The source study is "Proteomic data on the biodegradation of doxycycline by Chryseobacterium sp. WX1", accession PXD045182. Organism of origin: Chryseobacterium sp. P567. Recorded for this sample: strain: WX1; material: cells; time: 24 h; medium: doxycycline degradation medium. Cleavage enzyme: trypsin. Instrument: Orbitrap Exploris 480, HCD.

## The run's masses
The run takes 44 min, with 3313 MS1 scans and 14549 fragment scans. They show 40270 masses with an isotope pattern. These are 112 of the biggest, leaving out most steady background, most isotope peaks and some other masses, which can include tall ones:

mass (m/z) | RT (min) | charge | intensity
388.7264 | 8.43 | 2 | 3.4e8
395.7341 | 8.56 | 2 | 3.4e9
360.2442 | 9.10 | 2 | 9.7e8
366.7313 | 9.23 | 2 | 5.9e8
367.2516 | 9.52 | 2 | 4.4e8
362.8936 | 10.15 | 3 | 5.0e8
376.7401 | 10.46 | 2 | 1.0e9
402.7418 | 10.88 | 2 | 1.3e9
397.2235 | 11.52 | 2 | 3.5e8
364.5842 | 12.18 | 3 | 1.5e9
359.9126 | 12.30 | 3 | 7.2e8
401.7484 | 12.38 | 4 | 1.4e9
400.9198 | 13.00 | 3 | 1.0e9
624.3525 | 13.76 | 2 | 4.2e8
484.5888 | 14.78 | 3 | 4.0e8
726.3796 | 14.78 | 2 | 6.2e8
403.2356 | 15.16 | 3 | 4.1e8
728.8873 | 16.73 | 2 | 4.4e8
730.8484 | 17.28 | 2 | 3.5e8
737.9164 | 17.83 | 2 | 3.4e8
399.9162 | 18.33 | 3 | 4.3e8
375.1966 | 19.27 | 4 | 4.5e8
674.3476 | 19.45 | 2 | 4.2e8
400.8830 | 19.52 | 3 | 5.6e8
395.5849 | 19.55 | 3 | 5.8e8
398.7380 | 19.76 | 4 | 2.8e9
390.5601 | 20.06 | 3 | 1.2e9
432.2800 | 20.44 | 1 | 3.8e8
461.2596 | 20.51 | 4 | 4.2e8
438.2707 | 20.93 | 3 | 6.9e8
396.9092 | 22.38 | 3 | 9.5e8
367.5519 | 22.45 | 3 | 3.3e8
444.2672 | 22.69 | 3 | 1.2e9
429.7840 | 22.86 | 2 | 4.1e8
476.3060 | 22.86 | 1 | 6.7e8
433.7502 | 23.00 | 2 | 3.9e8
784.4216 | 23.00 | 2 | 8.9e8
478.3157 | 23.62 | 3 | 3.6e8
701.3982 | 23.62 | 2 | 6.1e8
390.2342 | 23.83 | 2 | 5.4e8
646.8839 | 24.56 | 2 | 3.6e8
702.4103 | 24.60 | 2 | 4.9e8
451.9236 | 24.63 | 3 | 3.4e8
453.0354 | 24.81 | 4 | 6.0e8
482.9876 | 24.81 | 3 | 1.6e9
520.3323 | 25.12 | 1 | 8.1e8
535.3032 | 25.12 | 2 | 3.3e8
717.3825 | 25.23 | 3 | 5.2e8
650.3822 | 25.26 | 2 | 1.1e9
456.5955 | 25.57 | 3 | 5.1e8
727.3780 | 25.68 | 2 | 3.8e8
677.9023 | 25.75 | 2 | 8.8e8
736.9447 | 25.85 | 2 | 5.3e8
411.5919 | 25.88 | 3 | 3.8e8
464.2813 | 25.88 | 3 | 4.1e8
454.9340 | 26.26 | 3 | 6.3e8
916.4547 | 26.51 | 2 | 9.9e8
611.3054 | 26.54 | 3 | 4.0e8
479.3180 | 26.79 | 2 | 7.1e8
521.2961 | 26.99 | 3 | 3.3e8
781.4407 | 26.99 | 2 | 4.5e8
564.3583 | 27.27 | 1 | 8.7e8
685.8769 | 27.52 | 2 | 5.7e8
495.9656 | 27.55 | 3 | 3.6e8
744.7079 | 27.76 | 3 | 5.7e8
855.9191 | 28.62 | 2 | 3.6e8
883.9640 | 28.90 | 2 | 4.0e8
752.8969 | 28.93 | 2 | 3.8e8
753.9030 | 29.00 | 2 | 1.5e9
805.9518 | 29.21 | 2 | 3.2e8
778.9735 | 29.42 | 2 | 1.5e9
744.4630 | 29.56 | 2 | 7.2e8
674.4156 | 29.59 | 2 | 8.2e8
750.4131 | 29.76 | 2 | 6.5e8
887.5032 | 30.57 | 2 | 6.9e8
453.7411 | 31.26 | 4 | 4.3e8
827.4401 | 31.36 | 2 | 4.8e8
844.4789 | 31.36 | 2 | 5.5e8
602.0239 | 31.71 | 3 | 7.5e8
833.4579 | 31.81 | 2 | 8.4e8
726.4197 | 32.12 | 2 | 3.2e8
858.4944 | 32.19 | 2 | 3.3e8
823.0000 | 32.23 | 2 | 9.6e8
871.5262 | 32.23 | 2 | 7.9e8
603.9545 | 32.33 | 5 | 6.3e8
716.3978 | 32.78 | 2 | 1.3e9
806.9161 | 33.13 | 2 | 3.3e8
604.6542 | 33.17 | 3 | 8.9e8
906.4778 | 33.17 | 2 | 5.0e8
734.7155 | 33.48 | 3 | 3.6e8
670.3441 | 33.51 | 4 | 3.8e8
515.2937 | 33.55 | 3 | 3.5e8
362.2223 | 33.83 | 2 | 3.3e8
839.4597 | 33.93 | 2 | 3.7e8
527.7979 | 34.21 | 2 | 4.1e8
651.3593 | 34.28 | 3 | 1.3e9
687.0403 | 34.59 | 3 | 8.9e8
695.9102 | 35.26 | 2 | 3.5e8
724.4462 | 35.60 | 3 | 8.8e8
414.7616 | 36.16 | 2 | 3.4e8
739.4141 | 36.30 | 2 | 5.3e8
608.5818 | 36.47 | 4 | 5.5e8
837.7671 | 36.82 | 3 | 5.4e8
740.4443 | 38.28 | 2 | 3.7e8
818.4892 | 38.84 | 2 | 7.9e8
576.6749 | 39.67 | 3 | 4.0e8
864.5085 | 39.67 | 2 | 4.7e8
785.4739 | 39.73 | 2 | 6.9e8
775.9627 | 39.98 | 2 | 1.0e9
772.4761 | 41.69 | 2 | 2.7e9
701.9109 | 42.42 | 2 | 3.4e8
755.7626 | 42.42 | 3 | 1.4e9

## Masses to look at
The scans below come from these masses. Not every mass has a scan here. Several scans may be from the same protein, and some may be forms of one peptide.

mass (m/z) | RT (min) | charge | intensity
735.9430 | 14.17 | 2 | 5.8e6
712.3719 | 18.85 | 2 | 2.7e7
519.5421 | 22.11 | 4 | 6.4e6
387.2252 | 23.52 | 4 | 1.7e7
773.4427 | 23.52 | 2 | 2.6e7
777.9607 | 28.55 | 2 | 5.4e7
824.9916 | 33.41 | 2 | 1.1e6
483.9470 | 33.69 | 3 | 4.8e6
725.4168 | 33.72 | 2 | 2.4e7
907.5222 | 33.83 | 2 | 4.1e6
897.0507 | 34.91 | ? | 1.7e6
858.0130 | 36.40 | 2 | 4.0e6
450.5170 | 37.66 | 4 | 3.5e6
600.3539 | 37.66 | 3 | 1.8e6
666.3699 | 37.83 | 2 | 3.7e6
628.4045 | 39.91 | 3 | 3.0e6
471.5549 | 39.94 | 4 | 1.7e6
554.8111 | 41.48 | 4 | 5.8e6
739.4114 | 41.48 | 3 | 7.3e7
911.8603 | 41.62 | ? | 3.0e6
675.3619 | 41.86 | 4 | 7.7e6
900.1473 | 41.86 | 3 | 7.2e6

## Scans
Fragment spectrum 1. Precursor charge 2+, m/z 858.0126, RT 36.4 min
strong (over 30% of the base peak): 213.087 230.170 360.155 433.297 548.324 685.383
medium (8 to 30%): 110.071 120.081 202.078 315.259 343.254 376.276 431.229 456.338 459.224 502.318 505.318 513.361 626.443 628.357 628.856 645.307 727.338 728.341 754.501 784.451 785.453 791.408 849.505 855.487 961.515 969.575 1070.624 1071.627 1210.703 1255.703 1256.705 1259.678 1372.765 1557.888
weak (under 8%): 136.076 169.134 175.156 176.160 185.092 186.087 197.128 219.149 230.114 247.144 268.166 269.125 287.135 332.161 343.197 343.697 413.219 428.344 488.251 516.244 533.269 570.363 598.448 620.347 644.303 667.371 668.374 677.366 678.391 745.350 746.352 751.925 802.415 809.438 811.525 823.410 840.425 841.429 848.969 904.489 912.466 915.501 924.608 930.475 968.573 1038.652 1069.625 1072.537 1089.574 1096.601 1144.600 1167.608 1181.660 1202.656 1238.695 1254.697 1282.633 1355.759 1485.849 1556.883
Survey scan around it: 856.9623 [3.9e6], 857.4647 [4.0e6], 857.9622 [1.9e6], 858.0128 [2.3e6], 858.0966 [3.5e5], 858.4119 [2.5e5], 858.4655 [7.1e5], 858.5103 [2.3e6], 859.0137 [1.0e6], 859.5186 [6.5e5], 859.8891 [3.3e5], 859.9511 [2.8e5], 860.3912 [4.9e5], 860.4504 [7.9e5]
Identified fragments: 376.276 y(1)+, 505.318 y(2)+, 620.347 y(3)+, 677.366 y(4)+, 791.408 y(5)+, 904.489 y(6)+, 961.515 y(7)+, 1089.574 y(8)+, 1202.656 y(9)+, 1259.678 y(10)+, 1372.765 y(11)+, 343.254 b(1)+, 456.338 b(2)+, 513.361 b(3)+, 626.443 b(4)+, 754.501 b(5)+, 811.525 b(6)+, 924.608 b(7)+, 1038.652 b(8)+, 1210.703 b(10)+, 1072.537 y(8)-NH3+, 315.259 a(1)+, 428.344 a(2)+, 598.448 a(4)+, 230.170 intact tag
Sequence: [+229.1629]-LIGLQGLNGDEK[+229.1629]
Match probability: 0.99
Protein: Adenine phosphoribosyltransferase (apt, A0A411DRQ9, Chryseobacterium indologenes)

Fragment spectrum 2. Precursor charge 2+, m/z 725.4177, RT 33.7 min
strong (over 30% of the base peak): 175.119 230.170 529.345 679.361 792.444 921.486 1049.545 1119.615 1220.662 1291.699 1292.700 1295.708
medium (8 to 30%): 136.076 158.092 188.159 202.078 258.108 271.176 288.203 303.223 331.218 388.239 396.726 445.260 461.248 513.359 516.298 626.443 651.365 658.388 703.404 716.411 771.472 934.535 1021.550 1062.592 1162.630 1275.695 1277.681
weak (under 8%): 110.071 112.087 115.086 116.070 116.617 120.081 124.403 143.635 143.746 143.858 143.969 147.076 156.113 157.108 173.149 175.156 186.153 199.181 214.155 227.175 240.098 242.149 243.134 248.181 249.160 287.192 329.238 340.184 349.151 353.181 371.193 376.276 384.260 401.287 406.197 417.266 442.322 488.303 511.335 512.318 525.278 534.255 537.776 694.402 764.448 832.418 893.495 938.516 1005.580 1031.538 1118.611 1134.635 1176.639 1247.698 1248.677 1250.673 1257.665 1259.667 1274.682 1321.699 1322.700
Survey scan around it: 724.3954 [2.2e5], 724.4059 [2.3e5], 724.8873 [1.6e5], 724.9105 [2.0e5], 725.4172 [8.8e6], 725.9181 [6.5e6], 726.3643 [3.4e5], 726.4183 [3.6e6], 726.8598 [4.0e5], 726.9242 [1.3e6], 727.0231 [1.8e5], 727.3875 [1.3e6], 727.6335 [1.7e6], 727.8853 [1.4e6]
Identified fragments: 175.119 y(1)+, 288.203 y(2)+, 401.287 y(3)+, 529.345 y(4)+, 658.388 y(5)+, 771.472 y(6)+, 934.535 y(7)+, 1005.580 y(8)+, 1062.592 y(9)+, 1119.615 y(10)+, 331.218 b(1)+, 388.239 b(2)+, 445.260 b(3)+, 516.298 b(4)+, 679.361 b(5)+, 792.444 b(6)+, 921.486 b(7)+, 1049.545 b(8)+, 1162.630 b(9)+, 157.108 y(1)-H2O+, 158.092 y(1)-NH3+, 271.176 y(2)-NH3+, 384.260 y(3)-NH3+, 511.335 y(4)-H2O+, 512.318 y(4)-NH3+, 1031.538 b(8)-H2O+, 303.223 a(1)+, 417.266 a(3)+, 488.303 a(4)+, 651.365 a(5)+, 764.448 a(6)+, 893.495 a(7)+, 1021.550 a(8)+, 1134.635 a(9)+, 716.411 precursor-H2O++, 199.181 internal II-CO, 214.155 internal QI-CO, 227.175 internal II, 240.098 internal EQ-H2O, 242.149 internal QI, 243.134 internal IE, 258.108 internal EQ, 349.151 internal GGAY, 353.181 internal IEQ-H2O, 371.193 internal IEQ, 406.197 internal YIE, 534.255 internal YIEQ, 112.087 immonium R-NH3, 136.076 immonium Y, 230.170 intact tag
Sequence: [+229.1629]-TGGAYIEQIIR
Match probability: 0.99
Protein: UvrABC system protein B (uvrB, A0A1Z3W6K2, Chryseobacterium indologenes)

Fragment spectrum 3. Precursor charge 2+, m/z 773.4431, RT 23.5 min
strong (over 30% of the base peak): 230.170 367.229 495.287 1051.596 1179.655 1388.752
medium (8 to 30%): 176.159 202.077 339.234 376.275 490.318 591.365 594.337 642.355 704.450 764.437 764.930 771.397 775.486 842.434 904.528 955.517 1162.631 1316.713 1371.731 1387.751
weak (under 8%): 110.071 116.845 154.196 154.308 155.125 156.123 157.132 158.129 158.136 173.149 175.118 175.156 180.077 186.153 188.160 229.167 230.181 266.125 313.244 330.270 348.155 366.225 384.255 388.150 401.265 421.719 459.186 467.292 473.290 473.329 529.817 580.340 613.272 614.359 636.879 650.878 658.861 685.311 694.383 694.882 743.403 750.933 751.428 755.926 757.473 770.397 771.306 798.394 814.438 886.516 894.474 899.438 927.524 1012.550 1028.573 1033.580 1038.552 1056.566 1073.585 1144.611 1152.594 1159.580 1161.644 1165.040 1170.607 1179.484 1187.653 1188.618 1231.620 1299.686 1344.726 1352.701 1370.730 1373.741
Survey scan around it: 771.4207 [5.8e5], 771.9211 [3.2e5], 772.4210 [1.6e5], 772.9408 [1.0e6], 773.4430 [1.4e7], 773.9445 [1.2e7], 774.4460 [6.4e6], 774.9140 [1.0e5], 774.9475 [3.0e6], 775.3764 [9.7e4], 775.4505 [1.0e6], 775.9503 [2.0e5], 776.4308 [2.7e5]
Identified fragments: 376.275 y(1)+, 490.318 y(2)+, 591.365 y(3)+, 704.450 y(4)+, 775.486 y(5)+, 904.528 y(6)+, 1051.596 y(7)+, 1179.655 y(8)+, 367.229 b(1)+, 495.287 b(2)+, 642.355 b(3)+, 771.397 b(4)+, 842.434 b(5)+, 421.719 b(5)++, 955.517 b(6)+, 1056.566 b(7)+, 1170.607 b(8)+, 473.290 y(2)-NH3+, 757.473 y(5)-H2O+, 886.516 y(6)-H2O+, 1033.580 y(7)-H2O+, 1161.644 y(8)-H2O+, 1162.631 y(8)-NH3+, 1038.552 b(7)-H2O+, 1152.594 b(8)-H2O+, 339.234 a(1)+, 467.292 a(2)+, 614.359 a(3)+, 743.403 a(4)+, 814.438 a(5)+, 927.524 a(6)+, 1028.573 a(7)+, 764.437 precursor-H2O++, 764.930 precursor-NH3++, 348.155 internal FEA, 110.071 immonium H, 230.170 intact tag
Sequence: [+229.1629]-HQFEALTNK[+229.1629]
Match probability: 0.99
Protein: RNA polymerase sigma-54 factor (rpoN, A0A411DJT4, Chryseobacterium indologenes)

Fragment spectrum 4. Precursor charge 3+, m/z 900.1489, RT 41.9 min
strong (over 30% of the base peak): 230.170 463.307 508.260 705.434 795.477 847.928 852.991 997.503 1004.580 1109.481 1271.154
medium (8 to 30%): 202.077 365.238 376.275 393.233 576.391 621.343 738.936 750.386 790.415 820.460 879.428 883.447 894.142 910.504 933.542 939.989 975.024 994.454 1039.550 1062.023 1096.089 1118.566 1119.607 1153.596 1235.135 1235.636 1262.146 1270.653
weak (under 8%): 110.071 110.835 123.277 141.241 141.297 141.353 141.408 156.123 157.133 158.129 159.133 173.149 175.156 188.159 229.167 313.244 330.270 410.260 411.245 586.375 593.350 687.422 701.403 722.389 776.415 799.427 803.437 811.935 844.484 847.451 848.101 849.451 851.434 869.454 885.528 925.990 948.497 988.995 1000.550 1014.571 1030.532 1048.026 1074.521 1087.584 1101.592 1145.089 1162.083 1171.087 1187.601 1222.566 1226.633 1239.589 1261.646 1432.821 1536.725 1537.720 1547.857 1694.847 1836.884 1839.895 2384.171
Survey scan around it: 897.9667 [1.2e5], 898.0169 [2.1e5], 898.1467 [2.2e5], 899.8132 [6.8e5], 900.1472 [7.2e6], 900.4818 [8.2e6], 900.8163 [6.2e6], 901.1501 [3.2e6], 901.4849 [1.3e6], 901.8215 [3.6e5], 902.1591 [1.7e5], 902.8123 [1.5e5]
Identified fragments: 376.275 y(1)+, 463.307 y(2)+, 576.391 y(3)+, 705.434 y(4)+, 820.460 y(5)+, 933.542 y(6)+, 1004.580 y(7)+, 1119.607 y(8)+, 738.936 y(9)++, 795.477 y(10)++, 852.991 y(11)++, 910.504 y(12)++, 975.024 y(13)++, 1039.550 y(14)++, 1096.089 y(15)++, 1153.596 y(16)++, 393.233 b(1)+, 508.260 b(2)+, 621.343 b(3)+, 750.386 b(4)+, 879.428 b(5)+, 994.454 b(6)+, 1109.481 b(7)+, 1222.566 b(8)+, 790.415 b(9)++, 1694.847 b(10)+, 847.928 b(10)++, 883.447 b(11)++, 939.989 b(12)++, 997.503 b(13)++, 1062.023 b(14)++, 1118.566 b(15)++, 1162.083 b(16)++, 687.422 y(4)-H2O+, 803.437 y(5)-NH3+, 1101.592 y(8)-H2O+, 844.484 y(11)-NH3++, 1087.584 y(15)-NH3++, 1145.089 y(16)-NH3++, 988.995 b(13)-NH3++, 365.238 a(1)+, 593.350 a(3)+, 722.389 a(4)+, 851.434 a(5)+, 894.142 precursor-H2O+++, 586.375 internal DLK[+229.1629], 701.403 internal DDLK[+229.1629], 230.170 intact tag
Sequence: [+229.1629]-YDIEEDDLK[+229.1629]DALDEISK[+229.1629]
Match probability: 0.99
Protein: RNA polymerase sigma-54 factor (rpoN, A0A411DJT4, Chryseobacterium indologenes)

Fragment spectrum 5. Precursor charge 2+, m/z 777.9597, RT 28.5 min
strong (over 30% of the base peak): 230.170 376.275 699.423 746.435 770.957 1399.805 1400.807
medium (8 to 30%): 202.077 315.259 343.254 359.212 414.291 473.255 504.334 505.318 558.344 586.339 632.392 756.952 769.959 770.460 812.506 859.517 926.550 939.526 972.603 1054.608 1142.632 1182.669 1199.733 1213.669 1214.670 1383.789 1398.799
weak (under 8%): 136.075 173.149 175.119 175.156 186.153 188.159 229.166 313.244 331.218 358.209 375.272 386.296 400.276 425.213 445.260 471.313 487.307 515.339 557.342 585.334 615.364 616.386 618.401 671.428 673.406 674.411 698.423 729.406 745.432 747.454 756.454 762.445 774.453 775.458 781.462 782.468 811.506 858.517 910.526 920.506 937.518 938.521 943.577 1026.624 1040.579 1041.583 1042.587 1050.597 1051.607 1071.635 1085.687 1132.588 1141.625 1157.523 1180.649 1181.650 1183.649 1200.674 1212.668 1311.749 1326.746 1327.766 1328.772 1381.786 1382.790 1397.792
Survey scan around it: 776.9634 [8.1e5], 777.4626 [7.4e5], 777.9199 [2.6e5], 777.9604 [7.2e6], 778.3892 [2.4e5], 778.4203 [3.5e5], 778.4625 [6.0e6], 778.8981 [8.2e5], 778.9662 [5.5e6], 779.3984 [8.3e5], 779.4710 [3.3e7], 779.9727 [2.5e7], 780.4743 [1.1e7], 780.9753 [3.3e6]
Identified fragments: 376.275 y(1)+, 505.318 y(2)+, 618.401 y(3)+, 781.462 y(4)+, 939.526 y(6)+, 1040.579 y(7)+, 1141.625 y(8)+, 1212.668 y(9)+, 343.254 b(1)+, 414.291 b(2)+, 515.339 b(3)+, 616.386 b(4)+, 673.406 b(5)+, 774.453 b(6)+, 937.518 b(7)+, 1050.597 b(8)+, 487.307 y(2)-H2O+, 315.259 a(1)+, 386.296 a(2)+, 136.075 immonium Y, 230.170 intact tag
Sequence: [+229.1629]-IATTGTYIEK[+229.1629]
Match probability: 0.99
Protein: UvrABC system protein B (uvrB, A0A1Z3W6K2, Chryseobacterium indologenes)

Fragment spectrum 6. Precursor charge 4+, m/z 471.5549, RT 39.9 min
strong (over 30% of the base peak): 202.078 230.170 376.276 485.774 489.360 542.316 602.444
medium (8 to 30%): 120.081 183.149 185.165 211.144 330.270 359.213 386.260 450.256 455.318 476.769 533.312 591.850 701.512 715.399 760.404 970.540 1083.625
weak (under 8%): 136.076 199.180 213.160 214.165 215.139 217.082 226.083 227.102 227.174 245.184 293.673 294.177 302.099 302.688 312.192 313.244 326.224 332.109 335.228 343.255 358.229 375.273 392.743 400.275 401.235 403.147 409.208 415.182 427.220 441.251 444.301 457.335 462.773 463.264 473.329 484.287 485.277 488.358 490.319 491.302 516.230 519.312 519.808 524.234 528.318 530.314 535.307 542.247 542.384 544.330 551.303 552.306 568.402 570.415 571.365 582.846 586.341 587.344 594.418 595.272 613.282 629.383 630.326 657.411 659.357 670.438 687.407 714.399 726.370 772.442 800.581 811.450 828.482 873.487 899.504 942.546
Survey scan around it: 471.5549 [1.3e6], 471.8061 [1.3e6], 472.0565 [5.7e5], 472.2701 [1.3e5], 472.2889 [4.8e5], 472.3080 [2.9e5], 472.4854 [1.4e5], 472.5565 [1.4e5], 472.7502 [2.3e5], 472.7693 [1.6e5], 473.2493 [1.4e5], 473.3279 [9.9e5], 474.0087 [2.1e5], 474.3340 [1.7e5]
Identified fragments: 376.276 y(1)+, 489.360 y(2)+, 245.184 y(2)++, 602.444 y(3)+, 701.512 y(4)+, 800.581 y(5)+, 457.335 y(6)++, 455.318 b(2)+, 568.402 b(3)+, 335.228 b(4)++, 392.743 b(5)++, 899.504 b(6)+, 450.256 b(6)++, 970.540 b(7)+, 485.774 b(7)++, 1083.625 b(8)+, 542.316 b(8)++, 591.850 b(9)++, 326.224 b(4)-H2O++, 441.251 b(6)-H2O++, 476.769 b(7)-H2O++, 533.312 b(8)-H2O++, 582.846 b(9)-H2O++, 330.270 a(1)+, 942.546 a(7)+, 183.149 internal PL-CO, 185.165 internal LV-CO, 199.180 internal IL-CO, 211.144 internal PL, 213.160 internal LV, 215.139 internal LT, 217.082 internal TD, 227.174 internal IL, 302.099 internal DDA, 312.192 internal PLT, 332.109 internal TDD, 403.147 internal TDDA, 415.182 internal DDAL, 427.220 internal PLTD, 542.247 internal PLTDD, 613.282 internal PLTDDA, 230.170 intact tag
Sequence: K[+229.1629]PLTDDALVVILK[+229.1629]
Match probability: 0.90
Other possibilities: [+229.1629]-KPLTDDALVVILK[+229.1629], probability 0.05
Protein: RNA polymerase sigma-54 factor (rpoN, A0A411DJT4, Chryseobacterium indologenes)

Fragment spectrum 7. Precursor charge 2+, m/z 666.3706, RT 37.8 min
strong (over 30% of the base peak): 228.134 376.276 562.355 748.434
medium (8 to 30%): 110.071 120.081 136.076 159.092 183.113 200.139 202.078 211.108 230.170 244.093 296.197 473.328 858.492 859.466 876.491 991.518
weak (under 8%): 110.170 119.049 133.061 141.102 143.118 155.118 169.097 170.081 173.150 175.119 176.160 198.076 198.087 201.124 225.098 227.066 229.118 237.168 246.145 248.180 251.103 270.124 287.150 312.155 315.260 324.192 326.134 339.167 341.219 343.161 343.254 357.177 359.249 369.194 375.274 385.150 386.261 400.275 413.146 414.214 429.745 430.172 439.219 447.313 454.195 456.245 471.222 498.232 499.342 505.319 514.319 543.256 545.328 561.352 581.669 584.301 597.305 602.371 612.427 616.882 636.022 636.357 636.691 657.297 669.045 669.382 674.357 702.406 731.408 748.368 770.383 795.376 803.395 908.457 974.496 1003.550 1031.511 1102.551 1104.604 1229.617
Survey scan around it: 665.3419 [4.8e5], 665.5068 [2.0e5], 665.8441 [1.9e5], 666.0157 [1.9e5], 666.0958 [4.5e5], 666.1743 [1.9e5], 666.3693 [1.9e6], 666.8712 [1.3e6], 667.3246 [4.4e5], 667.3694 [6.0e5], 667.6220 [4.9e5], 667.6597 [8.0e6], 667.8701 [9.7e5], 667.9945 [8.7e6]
Identified fragments: 376.276 y(1)+, 562.355 y(2)+, 748.434 y(3)+, 876.491 y(4)+, 991.518 y(5)+, 1104.604 y(6)+, 228.134 b(2)+, 341.219 b(3)+, 456.245 b(4)+, 584.301 b(5)+, 770.383 b(6)+, 359.249 y(1)-NH3+, 545.328 y(2)-NH3+, 731.408 y(3)-NH3+, 859.466 y(4)-NH3+, 974.496 y(5)-NH3+, 211.108 b(2)-NH3+, 324.192 b(3)-NH3+, 439.219 b(4)-NH3+, 200.139 a(2)+, 201.124 internal ID-CO, 229.118 internal ID, 244.093 internal DQ, 343.161 internal NID, 357.177 internal IDQ, 430.172 internal DQW, 471.222 internal NIDQ, 543.256 internal IDQW, 159.092 immonium W, 230.170 intact tag
Sequence: LNIDQWWK[+229.1629]
Match probability: 0.99
Protein: ABC transporter ATP-binding protein (AOB46_17810, A0A0N0ZSV8, Chryseobacterium indologenes)

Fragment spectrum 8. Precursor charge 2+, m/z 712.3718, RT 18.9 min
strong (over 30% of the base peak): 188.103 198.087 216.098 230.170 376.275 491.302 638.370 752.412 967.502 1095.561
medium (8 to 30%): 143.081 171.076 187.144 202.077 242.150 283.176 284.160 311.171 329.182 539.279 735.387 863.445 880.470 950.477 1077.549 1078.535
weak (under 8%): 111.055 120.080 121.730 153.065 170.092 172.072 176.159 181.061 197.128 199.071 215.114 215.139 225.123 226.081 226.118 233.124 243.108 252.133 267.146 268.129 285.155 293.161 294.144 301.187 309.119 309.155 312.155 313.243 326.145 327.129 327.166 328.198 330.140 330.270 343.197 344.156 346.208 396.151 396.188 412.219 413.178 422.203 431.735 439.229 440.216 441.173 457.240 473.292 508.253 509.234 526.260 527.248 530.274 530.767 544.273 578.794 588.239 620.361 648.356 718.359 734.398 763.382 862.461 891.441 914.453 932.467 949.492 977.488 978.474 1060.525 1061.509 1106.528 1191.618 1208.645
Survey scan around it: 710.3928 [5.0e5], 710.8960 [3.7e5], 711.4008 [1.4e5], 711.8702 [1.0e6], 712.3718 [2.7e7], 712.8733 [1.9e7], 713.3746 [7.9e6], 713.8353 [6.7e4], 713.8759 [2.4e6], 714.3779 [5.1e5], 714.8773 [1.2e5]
Identified fragments: 376.275 y(1)+, 491.302 y(2)+, 638.370 y(3)+, 752.412 y(4)+, 880.470 y(5)+, 967.502 y(6)+, 1095.561 y(7)+, 1208.645 y(8)+, 216.098 b(2)+, 329.182 b(3)+, 457.240 b(4)+, 544.273 b(5)+, 473.292 y(2)-H2O+, 620.361 y(3)-H2O+, 734.398 y(4)-H2O+, 735.387 y(4)-NH3+, 862.461 y(5)-H2O+, 863.445 y(5)-NH3+, 431.735 y(5)-H2O++, 949.492 y(6)-H2O+, 950.477 y(6)-NH3+, 1077.549 y(7)-H2O+, 1078.535 y(7)-NH3+, 539.279 y(7)-H2O++, 1191.618 y(8)-NH3+, 198.087 b(2)-H2O+, 199.071 b(2)-NH3+, 311.171 b(3)-H2O+, 312.155 b(3)-NH3+, 439.229 b(4)-H2O+, 440.216 b(4)-NH3+, 526.260 b(5)-H2O+, 527.248 b(5)-NH3+, 188.103 a(2)+, 301.187 a(3)+, 187.144 internal TL-CO, 197.128 internal TL-H2O, 215.114 internal QN-CO, 215.139 internal TL, 242.150 internal LQ, 243.108 internal QN, 326.145 internal QSQ-H2O, 330.140 internal SQN, 343.197 internal TLQ, 344.156 internal QSQ, 120.080 immonium F, 230.170 intact tag
Sequence: NTLQSQNFDK[+229.1629]
Match probability: 0.99
Protein: non-specific protein-tyrosine kinase (EU348_12755, A0A411DNQ4, Chryseobacterium indologenes)

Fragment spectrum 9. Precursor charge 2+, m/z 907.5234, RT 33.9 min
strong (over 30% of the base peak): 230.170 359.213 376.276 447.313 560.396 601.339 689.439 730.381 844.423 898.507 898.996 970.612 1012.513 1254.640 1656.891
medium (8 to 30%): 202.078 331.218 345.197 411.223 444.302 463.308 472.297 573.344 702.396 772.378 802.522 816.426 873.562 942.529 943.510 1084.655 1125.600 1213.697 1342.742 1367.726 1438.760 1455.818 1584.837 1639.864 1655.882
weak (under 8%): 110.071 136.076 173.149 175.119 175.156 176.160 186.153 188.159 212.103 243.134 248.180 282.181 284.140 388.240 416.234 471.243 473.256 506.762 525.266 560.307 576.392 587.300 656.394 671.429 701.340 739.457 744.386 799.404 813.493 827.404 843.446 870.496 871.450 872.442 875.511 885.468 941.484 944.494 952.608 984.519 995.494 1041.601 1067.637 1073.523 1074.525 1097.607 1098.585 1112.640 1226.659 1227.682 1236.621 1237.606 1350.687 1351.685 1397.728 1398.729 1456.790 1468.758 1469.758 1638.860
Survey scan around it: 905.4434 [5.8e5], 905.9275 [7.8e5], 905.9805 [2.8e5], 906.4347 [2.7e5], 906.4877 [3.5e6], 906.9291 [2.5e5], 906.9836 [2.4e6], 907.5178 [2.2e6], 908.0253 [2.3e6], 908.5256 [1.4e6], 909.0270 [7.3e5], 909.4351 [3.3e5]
Identified fragments: 376.276 y(1)+, 447.313 y(2)+, 560.396 y(3)+, 689.439 y(4)+, 802.522 y(5)+, 873.562 y(6)+, 970.612 y(7)+, 1084.655 y(8)+, 1213.697 y(9)+, 1342.742 y(10)+, 1455.818 y(11)+, 359.213 b(1)+, 472.297 b(2)+, 601.339 b(3)+, 730.381 b(4)+, 844.423 b(5)+, 941.484 b(6)+, 1012.513 b(7)+, 1125.600 b(8)+, 1254.640 b(9)+, 1367.726 b(10)+, 1438.760 b(11)+, 671.429 y(4)-H2O+, 952.608 y(7)-H2O+, 1067.637 y(8)-NH3+, 827.404 b(5)-NH3+, 995.494 b(7)-NH3+, 1236.621 b(9)-H2O+, 1237.606 b(9)-NH3+, 1350.687 b(10)-NH3+, 331.218 a(1)+, 444.302 a(2)+, 573.344 a(3)+, 816.426 a(5)+, 984.519 a(7)+, 1097.607 a(8)+, 898.507 precursor-H2O++, 212.103 internal NP, 243.134 internal LE, 282.181 internal PAL, 411.223 internal PALE, 230.170 intact tag, 1351.685 b(10)-NH3+ M+1
Sequence: [+229.1629]-ELEENPALEIAK[+229.1629]
Match probability: 0.99
Protein: RNA polymerase sigma-54 factor (rpoN, A0A411DJT4, Chryseobacterium indologenes)

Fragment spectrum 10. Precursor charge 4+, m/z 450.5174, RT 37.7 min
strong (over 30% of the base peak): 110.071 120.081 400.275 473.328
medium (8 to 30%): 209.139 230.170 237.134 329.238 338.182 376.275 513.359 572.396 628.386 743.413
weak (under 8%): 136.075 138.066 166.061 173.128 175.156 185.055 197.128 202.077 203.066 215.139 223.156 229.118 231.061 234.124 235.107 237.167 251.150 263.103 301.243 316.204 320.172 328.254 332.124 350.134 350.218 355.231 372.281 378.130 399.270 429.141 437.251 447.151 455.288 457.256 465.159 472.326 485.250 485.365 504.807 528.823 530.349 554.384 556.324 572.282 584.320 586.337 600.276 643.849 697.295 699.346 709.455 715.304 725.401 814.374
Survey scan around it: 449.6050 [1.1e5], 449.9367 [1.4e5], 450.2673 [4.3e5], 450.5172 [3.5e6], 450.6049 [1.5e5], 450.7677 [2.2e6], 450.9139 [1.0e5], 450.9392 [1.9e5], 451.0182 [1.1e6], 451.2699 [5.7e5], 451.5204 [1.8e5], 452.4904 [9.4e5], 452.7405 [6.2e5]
Identified fragments: 376.275 y(1)+, 473.328 y(2)+, 237.167 y(2)++, 572.396 y(3)+, 709.455 y(4)+, 355.231 y(4)++, 455.288 y(6)++, 528.823 y(7)++, 586.337 y(8)++, 643.849 y(9)++, 329.238 b(1)+, 400.275 b(2)+, 513.359 b(3)+, 628.386 b(4)+, 743.413 b(5)+, 554.384 y(3)-H2O+, 725.401 b(5)-H2O+, 301.243 a(1)+, 372.281 a(2)+, 485.365 a(3)+, 197.128 internal VP, 203.066 internal DD-CO, 209.139 internal HV-CO, 223.156 internal IH-CO, 229.118 internal LD, 231.061 internal DD, 235.107 internal FS, 237.134 internal HV, 251.150 internal IH, 263.103 internal DF, 320.172 internal SIH-H2O, 332.124 internal DFS-H2O, 338.182 internal SIH, 350.134 internal DFS, 350.218 internal IHV, 378.130 internal DDF, 437.251 internal SIHV, 465.159 internal DDFS, 485.250 internal FSIH, 110.071 immonium H, 120.081 immonium F, 230.170 intact tag
Sequence: [+229.1629]-VALDDFSIHVPK[+229.1629]
Match probability: 0.99
Protein: ABC transporter ATP-binding protein (AOB46_17810, A0A0N0ZSV8, Chryseobacterium indologenes)

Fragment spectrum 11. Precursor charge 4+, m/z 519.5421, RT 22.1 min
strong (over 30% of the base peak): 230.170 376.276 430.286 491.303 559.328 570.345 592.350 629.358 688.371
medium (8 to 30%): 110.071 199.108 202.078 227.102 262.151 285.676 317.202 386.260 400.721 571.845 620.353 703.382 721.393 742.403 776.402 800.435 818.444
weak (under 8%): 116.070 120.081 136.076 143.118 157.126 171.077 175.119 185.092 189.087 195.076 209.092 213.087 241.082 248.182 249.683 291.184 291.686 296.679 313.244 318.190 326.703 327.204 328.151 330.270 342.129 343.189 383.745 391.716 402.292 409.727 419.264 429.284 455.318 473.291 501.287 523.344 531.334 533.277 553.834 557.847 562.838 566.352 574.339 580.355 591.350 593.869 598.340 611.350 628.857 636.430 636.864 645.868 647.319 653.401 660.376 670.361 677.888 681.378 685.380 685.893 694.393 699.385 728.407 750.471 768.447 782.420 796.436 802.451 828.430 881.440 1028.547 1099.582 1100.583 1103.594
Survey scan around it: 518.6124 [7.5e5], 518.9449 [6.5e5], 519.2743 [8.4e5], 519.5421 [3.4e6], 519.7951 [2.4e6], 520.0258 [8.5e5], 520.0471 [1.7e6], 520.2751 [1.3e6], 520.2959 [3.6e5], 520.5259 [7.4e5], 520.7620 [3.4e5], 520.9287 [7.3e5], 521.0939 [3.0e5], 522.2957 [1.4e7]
Identified fragments: 376.276 y(1)+, 491.303 y(2)+, 592.350 y(3)+, 296.679 y(3)++, 721.393 y(4)+, 818.444 y(5)+, 409.727 y(5)++, 645.868 y(7)++, 694.393 y(8)++, 317.202 b(1)+, 430.286 b(2)+, 559.328 b(3)+, 688.371 b(4)+, 571.845 b(6)++, 629.358 b(7)++, 677.888 b(8)++, 742.403 b(9)++, 473.291 y(2)-H2O+, 574.339 y(3)-H2O+, 703.382 y(4)-H2O+, 800.435 y(5)-H2O+, 400.721 y(5)-H2O++, 636.864 y(7)-H2O++, 670.361 b(4)-H2O+, 562.838 b(6)-H2O++, 620.353 b(7)-H2O++, 402.292 a(2)+, 531.334 a(3)+, 660.376 a(4)+, 185.092 internal DP-CO, 199.108 internal EP-CO, 209.092 internal EP-H2O, 213.087 internal DP, 227.102 internal EP, 328.151 internal PET, 342.129 internal DPE, 455.318 internal PK[+229.1629], 570.345 internal PK[+229.1629]D, 699.385 internal EPK[+229.1629]D, 796.436 internal PK[+229.1629]DPE, 230.170 intact tag
Sequence: [+229.1629]-SLEEPK[+229.1629]DPETDK[+229.1629]
Match probability: 0.99
Protein: a variant or close relative of Tryptophan--tRNA ligase (trpS, A0A411DNV6, Chryseobacterium indologenes)
Likely also present: [+229.1629]-SSENTASFHHNIFK[+229.1629] (4+, m/z 520.03): 523.344 y(2)+, 533.277 b(3)+, 636.430 y(3)+, 647.319 b(4)+, 750.471 y(4)+

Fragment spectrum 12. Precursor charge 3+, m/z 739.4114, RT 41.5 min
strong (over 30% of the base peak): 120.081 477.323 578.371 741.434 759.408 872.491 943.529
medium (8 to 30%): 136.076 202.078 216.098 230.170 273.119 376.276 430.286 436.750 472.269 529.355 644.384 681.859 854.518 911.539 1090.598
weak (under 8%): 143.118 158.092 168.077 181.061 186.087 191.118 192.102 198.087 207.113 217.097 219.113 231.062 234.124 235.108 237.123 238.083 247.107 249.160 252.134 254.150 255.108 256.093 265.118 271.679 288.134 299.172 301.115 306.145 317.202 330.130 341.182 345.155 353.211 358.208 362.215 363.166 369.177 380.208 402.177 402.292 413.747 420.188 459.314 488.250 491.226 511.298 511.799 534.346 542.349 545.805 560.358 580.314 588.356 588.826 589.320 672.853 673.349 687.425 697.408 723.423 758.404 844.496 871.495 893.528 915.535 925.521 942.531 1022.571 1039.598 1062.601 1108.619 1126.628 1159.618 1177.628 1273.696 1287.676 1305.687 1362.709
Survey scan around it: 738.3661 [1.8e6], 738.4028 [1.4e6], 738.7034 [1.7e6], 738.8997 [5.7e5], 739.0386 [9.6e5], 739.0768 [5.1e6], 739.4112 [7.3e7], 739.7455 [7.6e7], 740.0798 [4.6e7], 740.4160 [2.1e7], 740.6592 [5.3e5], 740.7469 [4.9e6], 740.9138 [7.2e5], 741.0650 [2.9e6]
Identified fragments: 376.276 y(1)+, 477.323 y(2)+, 578.371 y(3)+, 741.434 y(4)+, 854.518 y(5)+, 911.539 y(6)+, 1039.598 y(7)+, 1126.628 y(8)+, 1273.696 y(9)+, 317.202 b(1)+, 430.286 b(2)+, 529.355 b(3)+, 644.384 b(4)+, 759.408 b(5)+, 872.491 b(6)+, 943.529 b(7)+, 1090.598 b(8)+, 1177.628 b(9)+, 1305.687 b(10)+, 1362.709 b(11)+, 459.314 y(2)-H2O+, 560.358 y(3)-H2O+, 723.423 y(4)-H2O+, 362.215 y(4)-H2O++, 893.528 y(6)-H2O+, 1022.571 y(7)-NH3+, 511.298 y(7)-H2O++, 1108.619 y(8)-H2O+, 925.521 b(7)-H2O+, 1159.618 b(9)-H2O+, 1287.676 b(10)-H2O+, 402.292 a(2)+, 844.496 a(6)+, 915.535 a(7)+, 1062.601 a(8)+, 158.092 internal QG-CO, 186.087 internal QG, 191.118 internal AF-CO, 198.087 internal SQ-H2O, 207.113 internal FS-CO, 216.098 internal SQ, 217.097 internal FS-H2O, 219.113 internal AF, 231.062 internal DD, 235.108 internal FS, 237.123 internal YT-CO, 247.107 internal YT-H2O, 255.108 internal SQG-H2O, 265.118 internal YT, 273.119 internal SQG, 288.134 internal AFS-H2O, 299.172 internal QGI, 306.145 internal AFS, 330.130 internal VDD, 345.155 internal FSQ-H2O, 363.166 internal FSQ, 420.188 internal FSQG, 120.081 immonium F, 136.076 immonium Y, 230.170 intact tag, 511.799 y(7)-H2O++ M+1
Sequence: [+229.1629]-SIVDDLAFSQGIYTTK[+229.1629]
Match probability: 0.99
Protein: RNA polymerase sigma-54 factor (rpoN, A0A411DJT4, Chryseobacterium indologenes)

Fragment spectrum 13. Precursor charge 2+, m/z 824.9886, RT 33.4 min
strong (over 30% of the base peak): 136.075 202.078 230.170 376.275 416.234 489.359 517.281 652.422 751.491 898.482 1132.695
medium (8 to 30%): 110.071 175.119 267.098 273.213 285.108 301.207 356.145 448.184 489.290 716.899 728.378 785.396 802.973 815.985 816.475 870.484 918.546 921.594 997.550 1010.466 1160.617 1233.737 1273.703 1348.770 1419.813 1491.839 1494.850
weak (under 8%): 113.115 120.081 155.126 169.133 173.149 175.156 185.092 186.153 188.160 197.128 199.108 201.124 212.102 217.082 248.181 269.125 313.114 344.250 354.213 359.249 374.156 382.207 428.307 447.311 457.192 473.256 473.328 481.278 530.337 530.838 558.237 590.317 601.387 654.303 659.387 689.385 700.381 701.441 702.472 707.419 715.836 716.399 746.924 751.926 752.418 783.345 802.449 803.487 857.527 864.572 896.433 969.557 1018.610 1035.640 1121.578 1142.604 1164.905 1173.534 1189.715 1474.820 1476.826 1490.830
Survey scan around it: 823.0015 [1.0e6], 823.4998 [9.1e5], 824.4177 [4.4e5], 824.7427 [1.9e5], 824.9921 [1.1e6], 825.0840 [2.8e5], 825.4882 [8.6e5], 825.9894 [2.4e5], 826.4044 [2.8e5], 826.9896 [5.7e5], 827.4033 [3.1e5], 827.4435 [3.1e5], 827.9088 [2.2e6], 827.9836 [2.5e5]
Identified fragments: 376.275 y(1)+, 489.359 y(2)+, 652.422 y(3)+, 751.491 y(4)+, 864.572 y(5)+, 921.594 y(6)+, 1035.640 y(7)+, 1132.695 y(8)+, 1233.737 y(9)+, 1348.770 y(10)+, 301.207 b(1)+, 416.234 b(2)+, 517.281 b(3)+, 728.378 b(5)+, 785.396 b(6)+, 898.482 b(7)+, 997.550 b(8)+, 1160.617 b(9)+, 1273.703 b(10)+, 359.249 y(1)-NH3+, 1018.610 y(7)-NH3+, 1142.604 b(9)-H2O+, 273.213 a(1)+, 489.290 a(3)+, 700.381 a(5)+, 870.484 a(7)+, 969.557 a(8)+, 815.985 precursor-H2O++, 816.475 precursor-NH3++, 199.108 internal TP, 212.102 internal PN, 217.082 internal DT, 269.125 internal PNG, 382.207 internal PNGI, 481.278 internal PNGIV, 136.075 immonium Y, 230.170 intact tag
Sequence: [+229.1629]-ADTPNGIVYLK[+229.1629]
Match probability: 0.99
Protein: RNA polymerase sigma-54 factor (rpoN, A0A411DJT4, Chryseobacterium indologenes)

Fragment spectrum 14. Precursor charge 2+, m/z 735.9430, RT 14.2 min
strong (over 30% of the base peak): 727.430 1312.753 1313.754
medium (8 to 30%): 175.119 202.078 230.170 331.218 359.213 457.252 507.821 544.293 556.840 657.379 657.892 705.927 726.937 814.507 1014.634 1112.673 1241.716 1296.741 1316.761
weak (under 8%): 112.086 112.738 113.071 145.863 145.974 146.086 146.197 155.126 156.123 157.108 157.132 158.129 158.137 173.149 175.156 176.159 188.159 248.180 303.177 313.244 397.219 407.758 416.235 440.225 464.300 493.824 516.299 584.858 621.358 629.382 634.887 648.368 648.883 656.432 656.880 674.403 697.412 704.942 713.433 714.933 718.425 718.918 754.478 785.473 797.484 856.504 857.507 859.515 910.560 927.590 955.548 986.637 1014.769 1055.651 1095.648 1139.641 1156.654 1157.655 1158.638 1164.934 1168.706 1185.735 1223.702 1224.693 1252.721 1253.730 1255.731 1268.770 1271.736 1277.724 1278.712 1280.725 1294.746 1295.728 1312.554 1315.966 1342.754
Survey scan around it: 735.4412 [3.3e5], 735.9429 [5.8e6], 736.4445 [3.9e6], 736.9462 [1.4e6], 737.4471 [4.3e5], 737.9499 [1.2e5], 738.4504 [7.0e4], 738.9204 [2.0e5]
Identified fragments: 175.119 y(1)+, 303.177 y(2)+, 457.252 y(4)+, 814.507 y(5)+, 407.758 y(5)++, 927.590 y(6)+, 464.300 y(6)++, 1055.651 y(7)+, 1112.673 y(8)+, 556.840 y(8)++, 359.213 b(1)+, 416.235 b(2)+, 544.293 b(3)+, 657.379 b(4)+, 1014.634 b(5)+, 507.821 b(5)++, 1168.706 b(7)+, 584.858 b(7)++, 648.883 b(8)++, 157.108 y(1)-H2O+, 440.225 y(4)-NH3+, 797.484 y(5)-NH3+, 910.560 y(6)-NH3+, 1095.648 y(8)-NH3+, 331.218 a(1)+, 516.299 a(3)+, 629.382 a(4)+, 986.637 a(5)+, 726.937 precursor-H2O++, 727.430 precursor-NH3++, 656.432 internal GQIK[+229.1629], 112.086 immonium R-NH3, 230.170 intact tag
Sequence: [+229.1629]-EGQIK[+229.1629]PGQR
Match probability: 0.99
Protein: Adenine phosphoribosyltransferase (apt, A0A411DRQ9, Chryseobacterium indologenes)

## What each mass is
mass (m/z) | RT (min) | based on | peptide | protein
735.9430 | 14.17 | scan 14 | [+229.1629]-EGQIK[+229.1629]PGQR | apt
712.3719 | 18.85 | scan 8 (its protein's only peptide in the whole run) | NTLQSQNFDK[+229.1629] | non-specific protein-tyrosine kinase (A0A411DNQ4) (rests on one peptide)
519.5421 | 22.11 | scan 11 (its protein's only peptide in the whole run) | [+229.1629]-SLEEPK[+229.1629]DPETDK[+229.1629] | a variant or close relative of trpS (rests on one peptide)
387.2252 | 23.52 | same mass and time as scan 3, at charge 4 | [+229.1629]-HQFEALTNK[+229.1629] | rpoN
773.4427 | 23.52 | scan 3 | [+229.1629]-HQFEALTNK[+229.1629] | rpoN
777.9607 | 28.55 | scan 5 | [+229.1629]-IATTGTYIEK[+229.1629] | uvrB
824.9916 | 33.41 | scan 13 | [+229.1629]-ADTPNGIVYLK[+229.1629] | rpoN
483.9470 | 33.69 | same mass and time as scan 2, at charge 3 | [+229.1629]-TGGAYIEQIIR | uvrB
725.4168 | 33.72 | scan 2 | [+229.1629]-TGGAYIEQIIR | uvrB
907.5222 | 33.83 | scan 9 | [+229.1629]-ELEENPALEIAK[+229.1629] | rpoN
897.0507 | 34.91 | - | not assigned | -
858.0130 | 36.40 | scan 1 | [+229.1629]-LIGLQGLNGDEK[+229.1629] | apt
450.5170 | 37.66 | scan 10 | [+229.1629]-VALDDFSIHVPK[+229.1629] | ABC transporter ATP-binding protein (A0A0N0ZSV8)
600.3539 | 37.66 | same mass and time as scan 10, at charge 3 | [+229.1629]-VALDDFSIHVPK[+229.1629] | ABC transporter ATP-binding protein (A0A0N0ZSV8)
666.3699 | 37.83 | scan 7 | LNIDQWWK[+229.1629] | ABC transporter ATP-binding protein (A0A0N0ZSV8)
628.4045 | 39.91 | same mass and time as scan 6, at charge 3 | K[+229.1629]PLTDDALVVILK[+229.1629] (site uncertain) | rpoN
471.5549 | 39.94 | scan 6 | K[+229.1629]PLTDDALVVILK[+229.1629] (site uncertain) | rpoN
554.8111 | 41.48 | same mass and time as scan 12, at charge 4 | [+229.1629]-SIVDDLAFSQGIYTTK[+229.1629] | rpoN
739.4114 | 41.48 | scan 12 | [+229.1629]-SIVDDLAFSQGIYTTK[+229.1629] | rpoN
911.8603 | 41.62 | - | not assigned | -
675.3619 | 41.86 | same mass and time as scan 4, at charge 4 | [+229.1629]-YDIEEDDLK[+229.1629]DALDEISK[+229.1629] | rpoN
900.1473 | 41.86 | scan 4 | [+229.1629]-YDIEEDDLK[+229.1629]DALDEISK[+229.1629] | rpoN

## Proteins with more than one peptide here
- Scans 1 and 14: 2 peptides of Adenine phosphoribosyltransferase (apt, A0A411DRQ9, Chryseobacterium indologenes). These scans cover residues 111-119 and 153-164 of its 178 residues.
- Scans 2 and 5: 2 peptides of UvrABC system protein B (uvrB, A0A1Z3W6K2, Chryseobacterium indologenes). These scans cover residues 100-109 and 402-412 of its 663 residues.
- Scans 3, 4, 6, 9, 12 and 13: 6 peptides of RNA polymerase sigma-54 factor (rpoN, A0A411DJT4, Chryseobacterium indologenes). These scans cover residues 39-50, 156-171, 222-230, 239-255, 401-411 and 446-458 of its 487 residues.
- Scans 7 and 10: 2 peptides of ABC transporter ATP-binding protein (AOB46_17810, A0A0N0ZSV8, Chryseobacterium indologenes). These scans cover residues 17-28 and 119-126 of its 303 residues.